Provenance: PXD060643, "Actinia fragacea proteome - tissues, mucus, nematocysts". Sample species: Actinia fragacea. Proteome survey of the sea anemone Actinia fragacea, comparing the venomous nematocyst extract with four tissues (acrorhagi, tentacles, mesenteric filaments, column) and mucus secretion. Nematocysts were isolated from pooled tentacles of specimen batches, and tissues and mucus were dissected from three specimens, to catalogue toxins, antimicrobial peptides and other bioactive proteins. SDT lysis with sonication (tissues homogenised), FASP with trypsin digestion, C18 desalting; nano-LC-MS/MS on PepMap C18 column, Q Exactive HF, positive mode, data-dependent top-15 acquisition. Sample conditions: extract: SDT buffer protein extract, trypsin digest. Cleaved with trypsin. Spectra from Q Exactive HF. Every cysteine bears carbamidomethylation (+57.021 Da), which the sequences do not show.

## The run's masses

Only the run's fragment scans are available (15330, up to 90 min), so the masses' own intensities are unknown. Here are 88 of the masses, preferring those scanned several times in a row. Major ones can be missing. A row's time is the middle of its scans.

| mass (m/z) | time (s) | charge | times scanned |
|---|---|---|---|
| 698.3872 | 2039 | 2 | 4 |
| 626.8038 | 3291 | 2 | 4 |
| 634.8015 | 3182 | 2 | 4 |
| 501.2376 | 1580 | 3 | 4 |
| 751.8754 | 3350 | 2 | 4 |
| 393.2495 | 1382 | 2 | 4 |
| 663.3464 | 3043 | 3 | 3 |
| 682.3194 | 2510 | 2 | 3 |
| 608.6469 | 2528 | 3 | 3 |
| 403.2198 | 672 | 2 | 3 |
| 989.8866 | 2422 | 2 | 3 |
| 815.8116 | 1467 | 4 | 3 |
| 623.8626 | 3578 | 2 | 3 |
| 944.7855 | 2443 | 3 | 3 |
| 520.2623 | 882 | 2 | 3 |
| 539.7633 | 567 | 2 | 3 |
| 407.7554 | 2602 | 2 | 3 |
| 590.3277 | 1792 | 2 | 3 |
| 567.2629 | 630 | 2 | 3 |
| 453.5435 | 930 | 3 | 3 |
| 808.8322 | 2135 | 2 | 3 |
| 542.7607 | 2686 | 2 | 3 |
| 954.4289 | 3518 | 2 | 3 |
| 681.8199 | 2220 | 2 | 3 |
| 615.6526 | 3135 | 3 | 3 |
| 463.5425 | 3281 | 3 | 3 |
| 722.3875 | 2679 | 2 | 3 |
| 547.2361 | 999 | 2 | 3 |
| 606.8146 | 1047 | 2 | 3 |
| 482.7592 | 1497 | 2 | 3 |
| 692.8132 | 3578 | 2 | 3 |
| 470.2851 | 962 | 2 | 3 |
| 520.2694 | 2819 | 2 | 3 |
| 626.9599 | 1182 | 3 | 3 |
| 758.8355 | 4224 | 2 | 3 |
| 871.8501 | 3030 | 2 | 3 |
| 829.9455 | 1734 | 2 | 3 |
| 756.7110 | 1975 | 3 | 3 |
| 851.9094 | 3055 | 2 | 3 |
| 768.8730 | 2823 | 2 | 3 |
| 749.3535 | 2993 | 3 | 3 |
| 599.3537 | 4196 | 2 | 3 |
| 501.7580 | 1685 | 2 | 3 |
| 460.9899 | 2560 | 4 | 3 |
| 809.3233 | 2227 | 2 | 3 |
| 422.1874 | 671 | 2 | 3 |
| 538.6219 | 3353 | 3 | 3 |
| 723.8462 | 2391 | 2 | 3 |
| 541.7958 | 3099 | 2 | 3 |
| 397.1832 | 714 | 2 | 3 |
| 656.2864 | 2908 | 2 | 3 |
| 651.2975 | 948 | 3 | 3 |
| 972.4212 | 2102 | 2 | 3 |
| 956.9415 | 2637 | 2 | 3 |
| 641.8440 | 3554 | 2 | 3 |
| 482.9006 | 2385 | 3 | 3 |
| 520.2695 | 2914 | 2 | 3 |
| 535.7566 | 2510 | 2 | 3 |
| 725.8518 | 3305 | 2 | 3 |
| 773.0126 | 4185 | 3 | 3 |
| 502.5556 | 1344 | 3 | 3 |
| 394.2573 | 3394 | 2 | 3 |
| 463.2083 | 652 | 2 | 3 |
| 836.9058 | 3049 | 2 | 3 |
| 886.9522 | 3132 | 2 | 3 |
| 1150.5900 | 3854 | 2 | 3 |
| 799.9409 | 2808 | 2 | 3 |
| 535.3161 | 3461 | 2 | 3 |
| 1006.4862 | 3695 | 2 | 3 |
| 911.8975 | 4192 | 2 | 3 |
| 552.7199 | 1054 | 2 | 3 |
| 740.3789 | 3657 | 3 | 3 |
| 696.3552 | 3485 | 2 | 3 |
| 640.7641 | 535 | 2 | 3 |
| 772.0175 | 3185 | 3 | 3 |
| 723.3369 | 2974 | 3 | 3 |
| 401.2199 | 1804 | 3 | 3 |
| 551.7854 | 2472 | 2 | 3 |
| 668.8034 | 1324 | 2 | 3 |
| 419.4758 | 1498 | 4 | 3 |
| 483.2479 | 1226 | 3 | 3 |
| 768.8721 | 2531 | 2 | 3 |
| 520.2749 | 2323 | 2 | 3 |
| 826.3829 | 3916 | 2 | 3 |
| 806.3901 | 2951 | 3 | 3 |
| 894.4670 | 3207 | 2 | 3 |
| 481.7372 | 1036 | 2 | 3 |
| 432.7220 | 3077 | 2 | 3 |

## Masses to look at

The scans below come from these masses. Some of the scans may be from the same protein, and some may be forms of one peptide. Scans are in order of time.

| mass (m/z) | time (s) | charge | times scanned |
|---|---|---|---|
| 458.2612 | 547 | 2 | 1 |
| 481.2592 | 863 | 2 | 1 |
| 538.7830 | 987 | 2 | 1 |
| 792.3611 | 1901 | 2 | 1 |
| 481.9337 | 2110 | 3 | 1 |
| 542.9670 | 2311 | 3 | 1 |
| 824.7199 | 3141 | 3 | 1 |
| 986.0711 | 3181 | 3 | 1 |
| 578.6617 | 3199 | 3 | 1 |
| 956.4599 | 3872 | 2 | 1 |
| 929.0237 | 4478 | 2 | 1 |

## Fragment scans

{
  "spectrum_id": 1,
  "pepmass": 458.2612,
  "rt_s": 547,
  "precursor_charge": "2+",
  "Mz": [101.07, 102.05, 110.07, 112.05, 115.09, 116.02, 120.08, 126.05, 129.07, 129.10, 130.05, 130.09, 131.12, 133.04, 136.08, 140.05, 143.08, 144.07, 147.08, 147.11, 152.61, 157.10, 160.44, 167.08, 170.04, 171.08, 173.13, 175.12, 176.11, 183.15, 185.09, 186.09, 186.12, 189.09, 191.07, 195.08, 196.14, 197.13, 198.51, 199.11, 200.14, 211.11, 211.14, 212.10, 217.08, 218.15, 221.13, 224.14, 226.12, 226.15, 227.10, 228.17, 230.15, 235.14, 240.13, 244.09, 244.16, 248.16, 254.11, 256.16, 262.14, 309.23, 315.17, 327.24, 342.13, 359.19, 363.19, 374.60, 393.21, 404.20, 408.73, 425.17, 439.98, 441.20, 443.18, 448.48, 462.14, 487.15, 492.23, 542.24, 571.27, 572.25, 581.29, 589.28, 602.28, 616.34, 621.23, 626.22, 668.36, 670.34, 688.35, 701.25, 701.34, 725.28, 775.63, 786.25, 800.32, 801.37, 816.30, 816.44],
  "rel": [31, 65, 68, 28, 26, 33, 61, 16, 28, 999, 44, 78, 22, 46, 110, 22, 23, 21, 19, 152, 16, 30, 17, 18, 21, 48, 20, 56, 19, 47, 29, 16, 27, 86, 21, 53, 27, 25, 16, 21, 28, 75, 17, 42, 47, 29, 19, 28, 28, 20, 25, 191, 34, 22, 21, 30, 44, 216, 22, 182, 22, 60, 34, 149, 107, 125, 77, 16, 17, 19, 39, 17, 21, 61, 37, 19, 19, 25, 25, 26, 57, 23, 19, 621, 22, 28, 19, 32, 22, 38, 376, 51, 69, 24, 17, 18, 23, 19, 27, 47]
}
Ions assigned: 147.11: y1 +K, 248.16: y2 +T, 363.19: y3 +D, 492.23: y4 +E, 589.28: y5 +P, 688.35: y6 +V, 816.44: y7 +K, 408.73: y7^2+, 228.17: b2 +VK, 327.24: b3 +V, 668.36: b6 +PED, 129.10: y1-H2O, 130.09: y1-NH3, 230.15: y2-H2O, 571.27: y5-H2O, 670.34: y6-H2O, 211.14: b2-NH3, 309.23: b3-H2O, 342.13: internal-PED, 441.20: internal-VPED, 443.18: internal-PEDT, 102.05: Imm-E
Assignment: VKVPEDTK (prob. 99%)
Protein: Protocadherin-like protein (LOC116305383, A0A6P8IZC5, Actinia tenebrosa)

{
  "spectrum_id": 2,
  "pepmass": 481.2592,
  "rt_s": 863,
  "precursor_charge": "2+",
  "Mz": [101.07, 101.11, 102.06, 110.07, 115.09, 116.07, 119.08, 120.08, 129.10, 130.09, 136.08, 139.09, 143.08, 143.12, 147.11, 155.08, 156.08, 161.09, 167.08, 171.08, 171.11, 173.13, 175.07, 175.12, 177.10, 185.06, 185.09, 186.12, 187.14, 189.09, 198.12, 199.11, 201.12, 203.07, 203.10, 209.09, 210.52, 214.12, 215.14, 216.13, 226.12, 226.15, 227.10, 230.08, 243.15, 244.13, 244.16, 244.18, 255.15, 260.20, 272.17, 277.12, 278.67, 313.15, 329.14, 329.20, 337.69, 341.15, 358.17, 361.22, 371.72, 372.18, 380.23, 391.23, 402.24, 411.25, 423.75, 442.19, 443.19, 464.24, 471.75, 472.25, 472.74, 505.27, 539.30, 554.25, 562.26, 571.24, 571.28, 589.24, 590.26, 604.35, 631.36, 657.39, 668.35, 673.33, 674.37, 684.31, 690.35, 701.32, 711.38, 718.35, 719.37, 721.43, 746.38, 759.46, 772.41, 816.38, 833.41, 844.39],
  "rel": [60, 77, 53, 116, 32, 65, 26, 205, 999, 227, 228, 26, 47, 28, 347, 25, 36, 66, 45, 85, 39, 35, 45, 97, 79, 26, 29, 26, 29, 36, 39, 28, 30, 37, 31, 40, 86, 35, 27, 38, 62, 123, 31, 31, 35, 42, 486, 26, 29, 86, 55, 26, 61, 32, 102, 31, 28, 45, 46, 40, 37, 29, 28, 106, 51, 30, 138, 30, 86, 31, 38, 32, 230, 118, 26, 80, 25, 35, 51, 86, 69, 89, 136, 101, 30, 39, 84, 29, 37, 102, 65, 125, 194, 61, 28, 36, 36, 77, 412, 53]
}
Ions assigned: 147.11: y1 +K, 244.16: y2 +P, 391.23: y3 +F, 505.27: y4 +N, 604.35: y5 +V, 719.37: y6 +D, 833.41: y7 +N, 243.15: b2 +KN, 358.17: b3 +D, 571.28: b5 +VN, 718.35: b6 +F, 129.10: y1-H2O, 130.09: y1-NH3, 226.15: y2-H2O, 816.38: y7-NH3, 226.12: b2-NH3, 341.15: b3-NH3, 554.25: b5-NH3, 701.32: b6-NH3, 101.11: a1, 690.35: a6, 472.25: precursor-H2O^2+, 472.74: precursor-NH3^2+, 329.14: internal-NDV, 443.19: internal-NDVN, 120.08: Imm-F
Assignment: KNDVNFPK (prob. 99%)
Protein: Protocadherin-like protein (LOC116305383, A0A6P8IZC5, Actinia tenebrosa)

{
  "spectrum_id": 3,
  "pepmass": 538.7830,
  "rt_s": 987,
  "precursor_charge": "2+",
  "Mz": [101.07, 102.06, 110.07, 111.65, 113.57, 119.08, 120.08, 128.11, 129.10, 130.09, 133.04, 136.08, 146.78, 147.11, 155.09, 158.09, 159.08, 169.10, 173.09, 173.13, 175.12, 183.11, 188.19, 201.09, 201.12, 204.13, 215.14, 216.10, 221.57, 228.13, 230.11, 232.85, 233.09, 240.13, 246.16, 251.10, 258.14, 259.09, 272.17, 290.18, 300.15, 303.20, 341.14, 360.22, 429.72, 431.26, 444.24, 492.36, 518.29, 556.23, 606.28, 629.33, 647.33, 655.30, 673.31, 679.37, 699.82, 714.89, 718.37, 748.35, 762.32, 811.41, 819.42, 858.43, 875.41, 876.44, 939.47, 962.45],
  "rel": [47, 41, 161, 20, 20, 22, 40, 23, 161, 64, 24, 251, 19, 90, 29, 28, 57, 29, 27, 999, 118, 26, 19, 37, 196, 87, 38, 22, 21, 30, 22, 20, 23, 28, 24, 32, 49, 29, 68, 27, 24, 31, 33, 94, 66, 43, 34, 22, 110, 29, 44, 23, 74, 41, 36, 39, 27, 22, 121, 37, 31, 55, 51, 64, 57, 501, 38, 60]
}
Ions assigned: 147.11: y1 +K, 204.13: y2 +G, 303.20: y3 +V, 360.22: y4 +G, 431.26: y5 +A, 518.29: y6 +S, 718.37: y8 +AE, 819.42: y9 +T, 876.44: y10 +G, 201.12: b2 +SI, 258.14: b3 +G, 129.10: y1-H2O, 130.09: y1-NH3, 629.33: y7-H2O, 858.43: y10-H2O, 429.72: y10-H2O^2+, 183.11: b2-H2O, 240.13: b3-H2O, 173.13: a2, 159.08: internal-GT, 173.09: internal-TA, 201.09: internal-AE, 216.10: internal-SAG, 228.13: internal-AGV, 230.11: internal-GTA, 102.06: Imm-E
Assignment: SIGTAESAGVGK (prob. 99%)
Protein: Protocadherin-like protein (LOC116305383, A0A6P8IZC5, Actinia tenebrosa)

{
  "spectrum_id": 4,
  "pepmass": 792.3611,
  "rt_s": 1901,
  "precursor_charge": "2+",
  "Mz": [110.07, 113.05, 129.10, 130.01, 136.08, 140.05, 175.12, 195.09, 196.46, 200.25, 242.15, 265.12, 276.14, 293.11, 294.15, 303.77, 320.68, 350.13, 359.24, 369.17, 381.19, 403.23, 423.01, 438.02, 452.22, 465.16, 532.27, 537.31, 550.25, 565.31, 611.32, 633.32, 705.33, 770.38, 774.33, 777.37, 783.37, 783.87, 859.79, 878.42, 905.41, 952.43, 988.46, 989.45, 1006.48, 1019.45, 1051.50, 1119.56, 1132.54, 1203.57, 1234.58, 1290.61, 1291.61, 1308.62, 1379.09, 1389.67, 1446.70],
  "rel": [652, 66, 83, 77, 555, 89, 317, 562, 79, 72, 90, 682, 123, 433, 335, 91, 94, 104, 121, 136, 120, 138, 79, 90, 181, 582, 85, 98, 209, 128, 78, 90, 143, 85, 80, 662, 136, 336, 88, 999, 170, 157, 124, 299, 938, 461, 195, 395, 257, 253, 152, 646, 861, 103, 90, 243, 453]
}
Ions assigned: 175.12: y1 +R, 403.23: y3 +LD, 532.27: y4 +E, 633.32: y5 +T, 777.37: y7 +GS, 878.42: y8 +T, 1006.48: y9 +Q, 1119.56: y10 +I, 1234.58: y11 +D, 1291.61: y12 +G, 293.11: b2 +YE, 350.13: b3 +G, 465.16: b4 +D, 988.46: y9-H2O, 989.45: y9-NH3, 265.12: a2, 242.15: internal-IQ, 136.08: Imm-Y
Assignment: YEGDIQTGSTELDR (prob. 99%)
Protein: Protocadherin-like protein (LOC116305383, A0A6P8IZC5, Actinia tenebrosa)

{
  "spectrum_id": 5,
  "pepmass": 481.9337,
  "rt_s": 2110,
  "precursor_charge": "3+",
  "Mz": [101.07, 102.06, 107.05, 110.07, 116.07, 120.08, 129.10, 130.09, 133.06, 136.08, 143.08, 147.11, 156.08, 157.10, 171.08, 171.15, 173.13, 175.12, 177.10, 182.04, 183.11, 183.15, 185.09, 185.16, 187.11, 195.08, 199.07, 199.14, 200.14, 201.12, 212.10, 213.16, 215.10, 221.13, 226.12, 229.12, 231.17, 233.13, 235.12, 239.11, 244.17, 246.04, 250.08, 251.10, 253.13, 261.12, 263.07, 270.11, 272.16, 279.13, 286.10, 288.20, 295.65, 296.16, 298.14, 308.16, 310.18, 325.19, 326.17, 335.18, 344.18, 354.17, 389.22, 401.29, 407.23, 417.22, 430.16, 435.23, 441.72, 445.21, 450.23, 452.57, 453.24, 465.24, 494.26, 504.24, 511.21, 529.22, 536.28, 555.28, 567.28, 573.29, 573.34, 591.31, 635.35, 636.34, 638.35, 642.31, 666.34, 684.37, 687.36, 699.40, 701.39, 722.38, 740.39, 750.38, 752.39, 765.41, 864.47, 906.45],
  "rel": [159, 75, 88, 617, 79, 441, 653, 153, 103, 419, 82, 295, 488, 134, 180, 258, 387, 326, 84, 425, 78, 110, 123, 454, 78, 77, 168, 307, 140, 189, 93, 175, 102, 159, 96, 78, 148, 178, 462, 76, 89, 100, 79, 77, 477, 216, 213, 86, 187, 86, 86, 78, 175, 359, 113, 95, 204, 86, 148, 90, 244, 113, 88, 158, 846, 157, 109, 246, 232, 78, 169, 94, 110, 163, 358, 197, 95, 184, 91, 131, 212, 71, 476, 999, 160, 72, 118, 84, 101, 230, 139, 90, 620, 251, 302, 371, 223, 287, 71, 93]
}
Ions assigned: 147.11: y1 +K, 310.18: y2 +Y, 407.23: y3 +P, 494.26: y4 +S, 591.31: y5 +P, 296.16: y5^2+, 906.45: y8 +DSL, 200.14: b2 +AK, 740.39: b7, 129.10: y1-H2O, 130.09: y1-NH3, 389.22: y3-H2O, 183.11: b2-NH3, 635.35: b6-H2O, 722.38: b7-H2O, 326.17: internal-PLD, 445.21: internal-PSPY, 101.07: Imm-Q, 136.08: Imm-Y
Assignment: AKQPLDSLPSPYK (prob. 99%)
Protein: Protocadherin-like protein (LOC116305383, A0A6P8IZC5, Actinia tenebrosa)

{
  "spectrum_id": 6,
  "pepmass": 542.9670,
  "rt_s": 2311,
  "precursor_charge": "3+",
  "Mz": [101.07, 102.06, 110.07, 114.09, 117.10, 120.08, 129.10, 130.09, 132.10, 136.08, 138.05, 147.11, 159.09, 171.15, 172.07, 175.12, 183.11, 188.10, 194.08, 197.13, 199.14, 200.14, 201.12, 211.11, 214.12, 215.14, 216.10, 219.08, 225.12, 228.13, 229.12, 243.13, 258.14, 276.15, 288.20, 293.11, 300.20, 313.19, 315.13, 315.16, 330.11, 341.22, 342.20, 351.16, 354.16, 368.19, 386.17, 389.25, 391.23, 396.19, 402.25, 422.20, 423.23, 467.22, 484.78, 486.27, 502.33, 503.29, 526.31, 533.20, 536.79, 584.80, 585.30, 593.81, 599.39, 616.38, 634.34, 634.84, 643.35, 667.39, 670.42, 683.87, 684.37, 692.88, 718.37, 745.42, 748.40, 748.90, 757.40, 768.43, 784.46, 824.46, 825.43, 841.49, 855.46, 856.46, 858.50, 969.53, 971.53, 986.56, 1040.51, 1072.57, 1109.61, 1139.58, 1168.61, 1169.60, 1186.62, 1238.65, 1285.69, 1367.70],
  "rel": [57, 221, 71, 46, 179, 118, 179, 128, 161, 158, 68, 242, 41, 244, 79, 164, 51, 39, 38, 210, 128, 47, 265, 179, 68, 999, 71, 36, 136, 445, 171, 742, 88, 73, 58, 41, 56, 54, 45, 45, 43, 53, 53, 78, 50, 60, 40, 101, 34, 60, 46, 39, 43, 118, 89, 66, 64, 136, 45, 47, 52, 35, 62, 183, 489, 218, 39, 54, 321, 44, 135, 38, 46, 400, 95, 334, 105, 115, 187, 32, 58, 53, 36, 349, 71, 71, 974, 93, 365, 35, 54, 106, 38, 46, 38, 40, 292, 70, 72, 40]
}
Ions assigned: 147.11: y1 +K, 276.15: y2 +E, 423.23: y3 +F, 718.37: y6 +PPT, 971.53: y8 +PR, 486.27: y8^2+, 1072.57: y9 +T, 536.79: y9^2+, 1186.62: y10 +N, 593.81: y10^2+, 1285.69: y11 +V, 643.35: y11^2+, 692.88: y12^2+ +V, 757.40: y13^2+ +E, 243.13: b2 +IE, 342.20: b3 +V, 129.10: y1-H2O, 130.09: y1-NH3, 258.14: y2-H2O, 856.46: y7-H2O, 1168.61: y10-H2O, 1169.60: y10-NH3, 584.80: y10-H2O^2+, 585.30: y10-NH3^2+, 634.34: y11-H2O^2+, 634.84: y11-NH3^2+, 683.87: y12-H2O^2+, 684.37: y12-NH3^2+, 748.40: y13-H2O^2+, 748.90: y13-NH3^2+, 225.12: b2-H2O, 215.14: a2, 171.15: internal-VV-CO, 188.10: internal-NT-CO, 199.14: internal-VV, 201.12: internal-EV-CO, 211.11: internal-EV-H2O, 214.12: internal-VN, 216.10: internal-NT, 229.12: internal-EV, 313.19: internal-VVN, 315.16: internal-VNT, 102.06: Imm-E, 120.08: Imm-F
Assignment: IEVVNTPRPPTFEK (prob. 99%)
Protein: Protocadherin-like protein (LOC116305383, A0A6P8IZC5, Actinia tenebrosa)
Likely interfering peptide: VQLELTQVR, charge 2, m/z 543.32; its peaks: 175.12: y1, 228.13: b2, 341.22: b3, 402.25: y3, 503.29: y4, 616.38: y5, 745.42: y6, 858.50: y7, 986.56: y8

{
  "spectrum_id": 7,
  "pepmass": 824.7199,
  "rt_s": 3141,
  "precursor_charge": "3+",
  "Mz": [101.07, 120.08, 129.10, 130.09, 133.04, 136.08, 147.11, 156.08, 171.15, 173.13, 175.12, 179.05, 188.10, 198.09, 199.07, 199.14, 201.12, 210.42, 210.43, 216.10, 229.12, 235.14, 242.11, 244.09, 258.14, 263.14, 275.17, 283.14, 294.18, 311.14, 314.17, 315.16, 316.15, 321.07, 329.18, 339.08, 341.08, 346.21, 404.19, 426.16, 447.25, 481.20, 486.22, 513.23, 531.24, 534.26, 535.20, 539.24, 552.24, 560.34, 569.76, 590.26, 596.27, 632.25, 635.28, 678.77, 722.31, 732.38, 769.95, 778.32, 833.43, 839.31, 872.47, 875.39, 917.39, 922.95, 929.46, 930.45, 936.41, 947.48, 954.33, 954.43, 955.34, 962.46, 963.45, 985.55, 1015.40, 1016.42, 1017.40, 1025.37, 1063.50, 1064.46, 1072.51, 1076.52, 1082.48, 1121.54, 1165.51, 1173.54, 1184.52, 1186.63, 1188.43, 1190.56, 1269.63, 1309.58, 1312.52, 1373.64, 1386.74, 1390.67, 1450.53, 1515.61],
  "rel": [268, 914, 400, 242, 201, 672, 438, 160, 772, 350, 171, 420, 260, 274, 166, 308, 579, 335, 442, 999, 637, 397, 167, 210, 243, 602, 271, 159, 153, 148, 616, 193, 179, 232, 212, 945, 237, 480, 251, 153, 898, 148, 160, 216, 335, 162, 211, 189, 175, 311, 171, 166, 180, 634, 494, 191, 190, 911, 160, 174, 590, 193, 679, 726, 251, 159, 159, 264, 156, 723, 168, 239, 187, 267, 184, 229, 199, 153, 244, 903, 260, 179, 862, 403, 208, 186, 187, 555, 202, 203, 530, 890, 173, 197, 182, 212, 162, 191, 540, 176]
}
Ions assigned: 147.11: y1 +K, 275.17: y2 +Q, 346.21: y3 +A, 447.25: y4 +T, 560.34: y5 +I, 732.38: y7 +GD, 833.43: y8 +T, 947.48: y9 +N, 1076.52: y10 +E, 1190.56: y11 +N, 1390.67: y13 +TV, 229.12: b2 +LD, 316.15: b3 +S, 531.24: b5 +QS, 1082.48: b10, 129.10: y1-H2O, 130.09: y1-NH3, 258.14: y2-NH3, 329.18: y3-NH3, 929.46: y9-H2O, 930.45: y9-NH3, 1173.54: y11-NH3, 1373.64: y13-NH3, 962.46: y18-H2O^2+, 513.23: b5-H2O, 917.39: b9-H2O, 1064.46: b10-H2O, 1165.51: b11-H2O, 201.12: a2, 242.11: internal-SPG, 315.16: internal-TVN, 552.24: internal-PGSYF, 101.07: Imm-Q, 120.08: Imm-F, 136.08: Imm-Y
Assignment: LDSQSPGSYFTVNENTGDITAQK (prob. 99%)
Protein: Protocadherin-like protein (LOC116305383, A0A6P8IZC5, Actinia tenebrosa)

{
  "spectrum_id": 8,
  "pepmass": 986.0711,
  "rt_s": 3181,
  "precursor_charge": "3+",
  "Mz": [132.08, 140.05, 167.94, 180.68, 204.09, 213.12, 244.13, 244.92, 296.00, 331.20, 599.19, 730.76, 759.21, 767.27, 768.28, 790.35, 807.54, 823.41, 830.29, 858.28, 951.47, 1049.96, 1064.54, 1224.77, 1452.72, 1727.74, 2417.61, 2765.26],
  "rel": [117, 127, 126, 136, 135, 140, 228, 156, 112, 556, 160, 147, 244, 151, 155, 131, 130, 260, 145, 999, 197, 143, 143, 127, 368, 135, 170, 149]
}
Ions assigned: 331.20: y3 +PSK, 823.41: y7, 951.47: y8 +Q, 1452.72: y13, 1049.96: y18^2+, 599.19: b5, 759.21: b6 +C, 858.28: b7 +V, 830.29: a7
Assignment: AHDCDCVPDCNCPSGFLQYSIEPSK (prob. 90%)
Protein: Protocadherin-like protein (LOC116305383, A0A6P8IZC5, Actinia tenebrosa)

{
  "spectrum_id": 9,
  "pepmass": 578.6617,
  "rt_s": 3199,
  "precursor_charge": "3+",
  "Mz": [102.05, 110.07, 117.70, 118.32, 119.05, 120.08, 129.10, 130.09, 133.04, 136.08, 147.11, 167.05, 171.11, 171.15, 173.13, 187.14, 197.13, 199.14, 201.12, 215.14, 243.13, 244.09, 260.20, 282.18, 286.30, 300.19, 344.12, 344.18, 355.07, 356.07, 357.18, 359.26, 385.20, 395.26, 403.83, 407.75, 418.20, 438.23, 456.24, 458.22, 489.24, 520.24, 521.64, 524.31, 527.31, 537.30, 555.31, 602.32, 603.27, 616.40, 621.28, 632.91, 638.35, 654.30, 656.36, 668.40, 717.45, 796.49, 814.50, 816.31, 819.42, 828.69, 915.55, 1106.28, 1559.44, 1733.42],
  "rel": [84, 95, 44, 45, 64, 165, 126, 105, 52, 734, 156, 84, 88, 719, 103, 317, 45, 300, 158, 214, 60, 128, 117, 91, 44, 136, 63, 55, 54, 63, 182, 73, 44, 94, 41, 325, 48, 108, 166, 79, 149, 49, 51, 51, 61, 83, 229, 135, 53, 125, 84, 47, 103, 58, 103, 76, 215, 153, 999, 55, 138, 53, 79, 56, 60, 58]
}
Ions assigned: 147.11: y1 +K, 260.20: y2 +I, 359.26: y3 +V, 616.40: y6 +GTV, 717.45: y7 +T, 814.50: y8 +P, 407.75: y8^2+, 915.55: y9 +T, 199.14: b2 +VV, 300.19: b3 +T, 656.36: b6 +IEN, 819.42: b7 +Y, 129.10: y1-H2O, 130.09: y1-NH3, 796.49: y8-H2O, 282.18: b3-H2O, 395.26: b4-H2O, 524.31: b5-H2O, 638.35: b6-H2O, 171.15: a2, 173.13: internal-VT-CO, 187.14: internal-TI-CO, 197.13: internal-TI-H2O, 201.12: internal-VT, 215.14: internal-TI, 243.13: internal-IE, 244.09: internal-EN, 344.18: internal-TIE, 357.18: internal-IEN, 456.24: internal-PTGTV, 458.22: internal-TIEN, 520.24: internal-IENY, 555.31: internal-PTGTVV, 102.05: Imm-E, 136.08: Imm-Y
Assignment: VVTIENYTPTGTVVIK (prob. 99%)
Protein: Protocadherin-like protein (LOC116305383, A0A6P8IZC5, Actinia tenebrosa)

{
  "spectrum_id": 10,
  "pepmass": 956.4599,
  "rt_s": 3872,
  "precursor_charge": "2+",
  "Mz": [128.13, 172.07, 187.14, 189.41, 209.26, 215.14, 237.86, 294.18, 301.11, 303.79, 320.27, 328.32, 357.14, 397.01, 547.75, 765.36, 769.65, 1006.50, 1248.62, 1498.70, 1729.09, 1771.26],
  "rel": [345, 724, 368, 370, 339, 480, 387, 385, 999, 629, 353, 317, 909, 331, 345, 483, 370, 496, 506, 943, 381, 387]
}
Ions assigned: 765.36: y7, 1006.50: y9 +LQ, 1248.62: y11 +EI, 1498.70: y13 +SY, 172.07: b2 +NG, 301.11: b3 +E
Assignment: NGELSYEILQSVETDSK (prob. 90%)
Protein: Protocadherin-like protein (LOC116305383, A0A6P8IZC5, Actinia tenebrosa)

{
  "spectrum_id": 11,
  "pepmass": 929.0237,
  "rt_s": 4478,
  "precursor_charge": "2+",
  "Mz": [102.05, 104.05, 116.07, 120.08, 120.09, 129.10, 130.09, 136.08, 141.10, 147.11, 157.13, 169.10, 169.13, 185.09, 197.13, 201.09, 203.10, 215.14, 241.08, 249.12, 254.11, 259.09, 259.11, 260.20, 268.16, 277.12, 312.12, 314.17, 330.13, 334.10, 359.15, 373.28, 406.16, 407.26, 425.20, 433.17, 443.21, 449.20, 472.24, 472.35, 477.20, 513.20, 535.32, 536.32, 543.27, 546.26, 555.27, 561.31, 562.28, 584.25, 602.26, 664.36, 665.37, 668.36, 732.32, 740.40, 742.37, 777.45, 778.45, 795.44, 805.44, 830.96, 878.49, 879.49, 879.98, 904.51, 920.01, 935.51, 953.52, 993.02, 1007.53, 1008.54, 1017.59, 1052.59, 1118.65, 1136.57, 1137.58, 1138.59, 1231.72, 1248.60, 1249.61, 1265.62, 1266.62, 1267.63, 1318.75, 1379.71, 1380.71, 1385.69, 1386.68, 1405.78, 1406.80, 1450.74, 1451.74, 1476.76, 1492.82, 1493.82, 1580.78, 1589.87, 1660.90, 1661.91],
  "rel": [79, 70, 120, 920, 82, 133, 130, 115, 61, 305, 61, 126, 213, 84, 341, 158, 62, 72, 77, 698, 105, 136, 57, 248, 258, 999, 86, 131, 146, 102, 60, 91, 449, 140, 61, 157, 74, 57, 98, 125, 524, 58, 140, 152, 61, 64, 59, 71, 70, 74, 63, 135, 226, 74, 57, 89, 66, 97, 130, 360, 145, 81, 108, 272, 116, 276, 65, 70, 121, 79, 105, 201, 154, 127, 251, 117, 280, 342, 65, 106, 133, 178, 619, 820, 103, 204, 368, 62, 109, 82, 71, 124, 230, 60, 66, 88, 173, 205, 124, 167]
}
Ions assigned: 147.11: y1 +K, 260.20: y2 +L, 373.28: y3 +L, 472.35: y4 +V, 805.44: y7 +SMD, 904.51: y8 +V, 1017.59: y9 +I, 1118.65: y10 +T, 1231.72: y11 +L, 1318.75: y12 +S, 1405.78: y13 +S, 1492.82: y14 +S, 1589.87: y15 +P, 795.44: y15^2+, 1660.90: y16 +A, 830.96: y16^2+, 197.13: b2 +VP, 268.16: b3 +A, 953.52: b10, 1052.59: b11 +V, 1385.69: b14 +SMD, 129.10: y1-H2O, 130.09: y1-NH3, 935.51: b10-H2O, 169.13: a2, 920.01: precursor-H2O^2+, 334.10: internal-SMD, 359.15: internal-PSSS, 433.17: internal-VSMD, 472.24: internal-PSSSL, 104.05: Imm-M, 1493.82: y14 iso1, 1661.91: y16 iso1
Assignment: VPAPSSSLTIVSMDVLLK (prob. 99%)
Protein: Protocadherin-like protein (LOC116305383, A0A6P8IZC5, Actinia tenebrosa)
Likely interfering peptide: FEEAIEEETLEQFLK, charge 2, m/z 927.96; its peaks: 277.12: b2, 406.16: b3, 407.26: y3, 477.20: b4, 535.32: y4, 664.36: y5, 777.45: y6, 878.49: y7, 1007.53: y8, 1136.57: y9, 1265.62: y10

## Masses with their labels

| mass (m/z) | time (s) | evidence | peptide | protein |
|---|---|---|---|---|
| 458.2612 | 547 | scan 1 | VKVPEDTK | Protocadherin-like protein (A0A6P8IZC5) |
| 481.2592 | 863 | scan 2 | KNDVNFPK | Protocadherin-like protein (A0A6P8IZC5) |
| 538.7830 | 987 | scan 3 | SIGTAESAGVGK | Protocadherin-like protein (A0A6P8IZC5) |
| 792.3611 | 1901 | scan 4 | YEGDIQTGSTELDR | Protocadherin-like protein (A0A6P8IZC5) |
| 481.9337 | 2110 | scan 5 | AKQPLDSLPSPYK | Protocadherin-like protein (A0A6P8IZC5) |
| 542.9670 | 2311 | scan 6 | IEVVNTPRPPTFEK | Protocadherin-like protein (A0A6P8IZC5) |
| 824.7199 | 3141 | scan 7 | LDSQSPGSYFTVNENTGDITAQK | Protocadherin-like protein (A0A6P8IZC5) |
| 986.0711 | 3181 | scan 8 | AHDCDCVPDCNCPSGFLQYSIEPSK | Protocadherin-like protein (A0A6P8IZC5) |
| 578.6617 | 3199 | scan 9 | VVTIENYTPTGTVVIK | Protocadherin-like protein (A0A6P8IZC5) |
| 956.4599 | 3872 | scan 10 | NGELSYEILQSVETDSK | Protocadherin-like protein (A0A6P8IZC5) |
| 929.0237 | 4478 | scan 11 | VPAPSSSLTIVSMDVLLK | Protocadherin-like protein (A0A6P8IZC5) |

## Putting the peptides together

- Scans 1, 2, 3, 4, 5, 6, 7, 8, 9, 10 and 11: 11 peptides of Protocadherin-like protein (LOC116305383, A0A6P8IZC5, Actinia tenebrosa). These scans cover residues 1097-1112, 1184-1197, 1325-1341, 1665-1677, 1712-1719, 2022-2033, 2040-2064, 2812-2825, 3334-3356, 3380-3387 and 3535-3552 of its 4373 residues.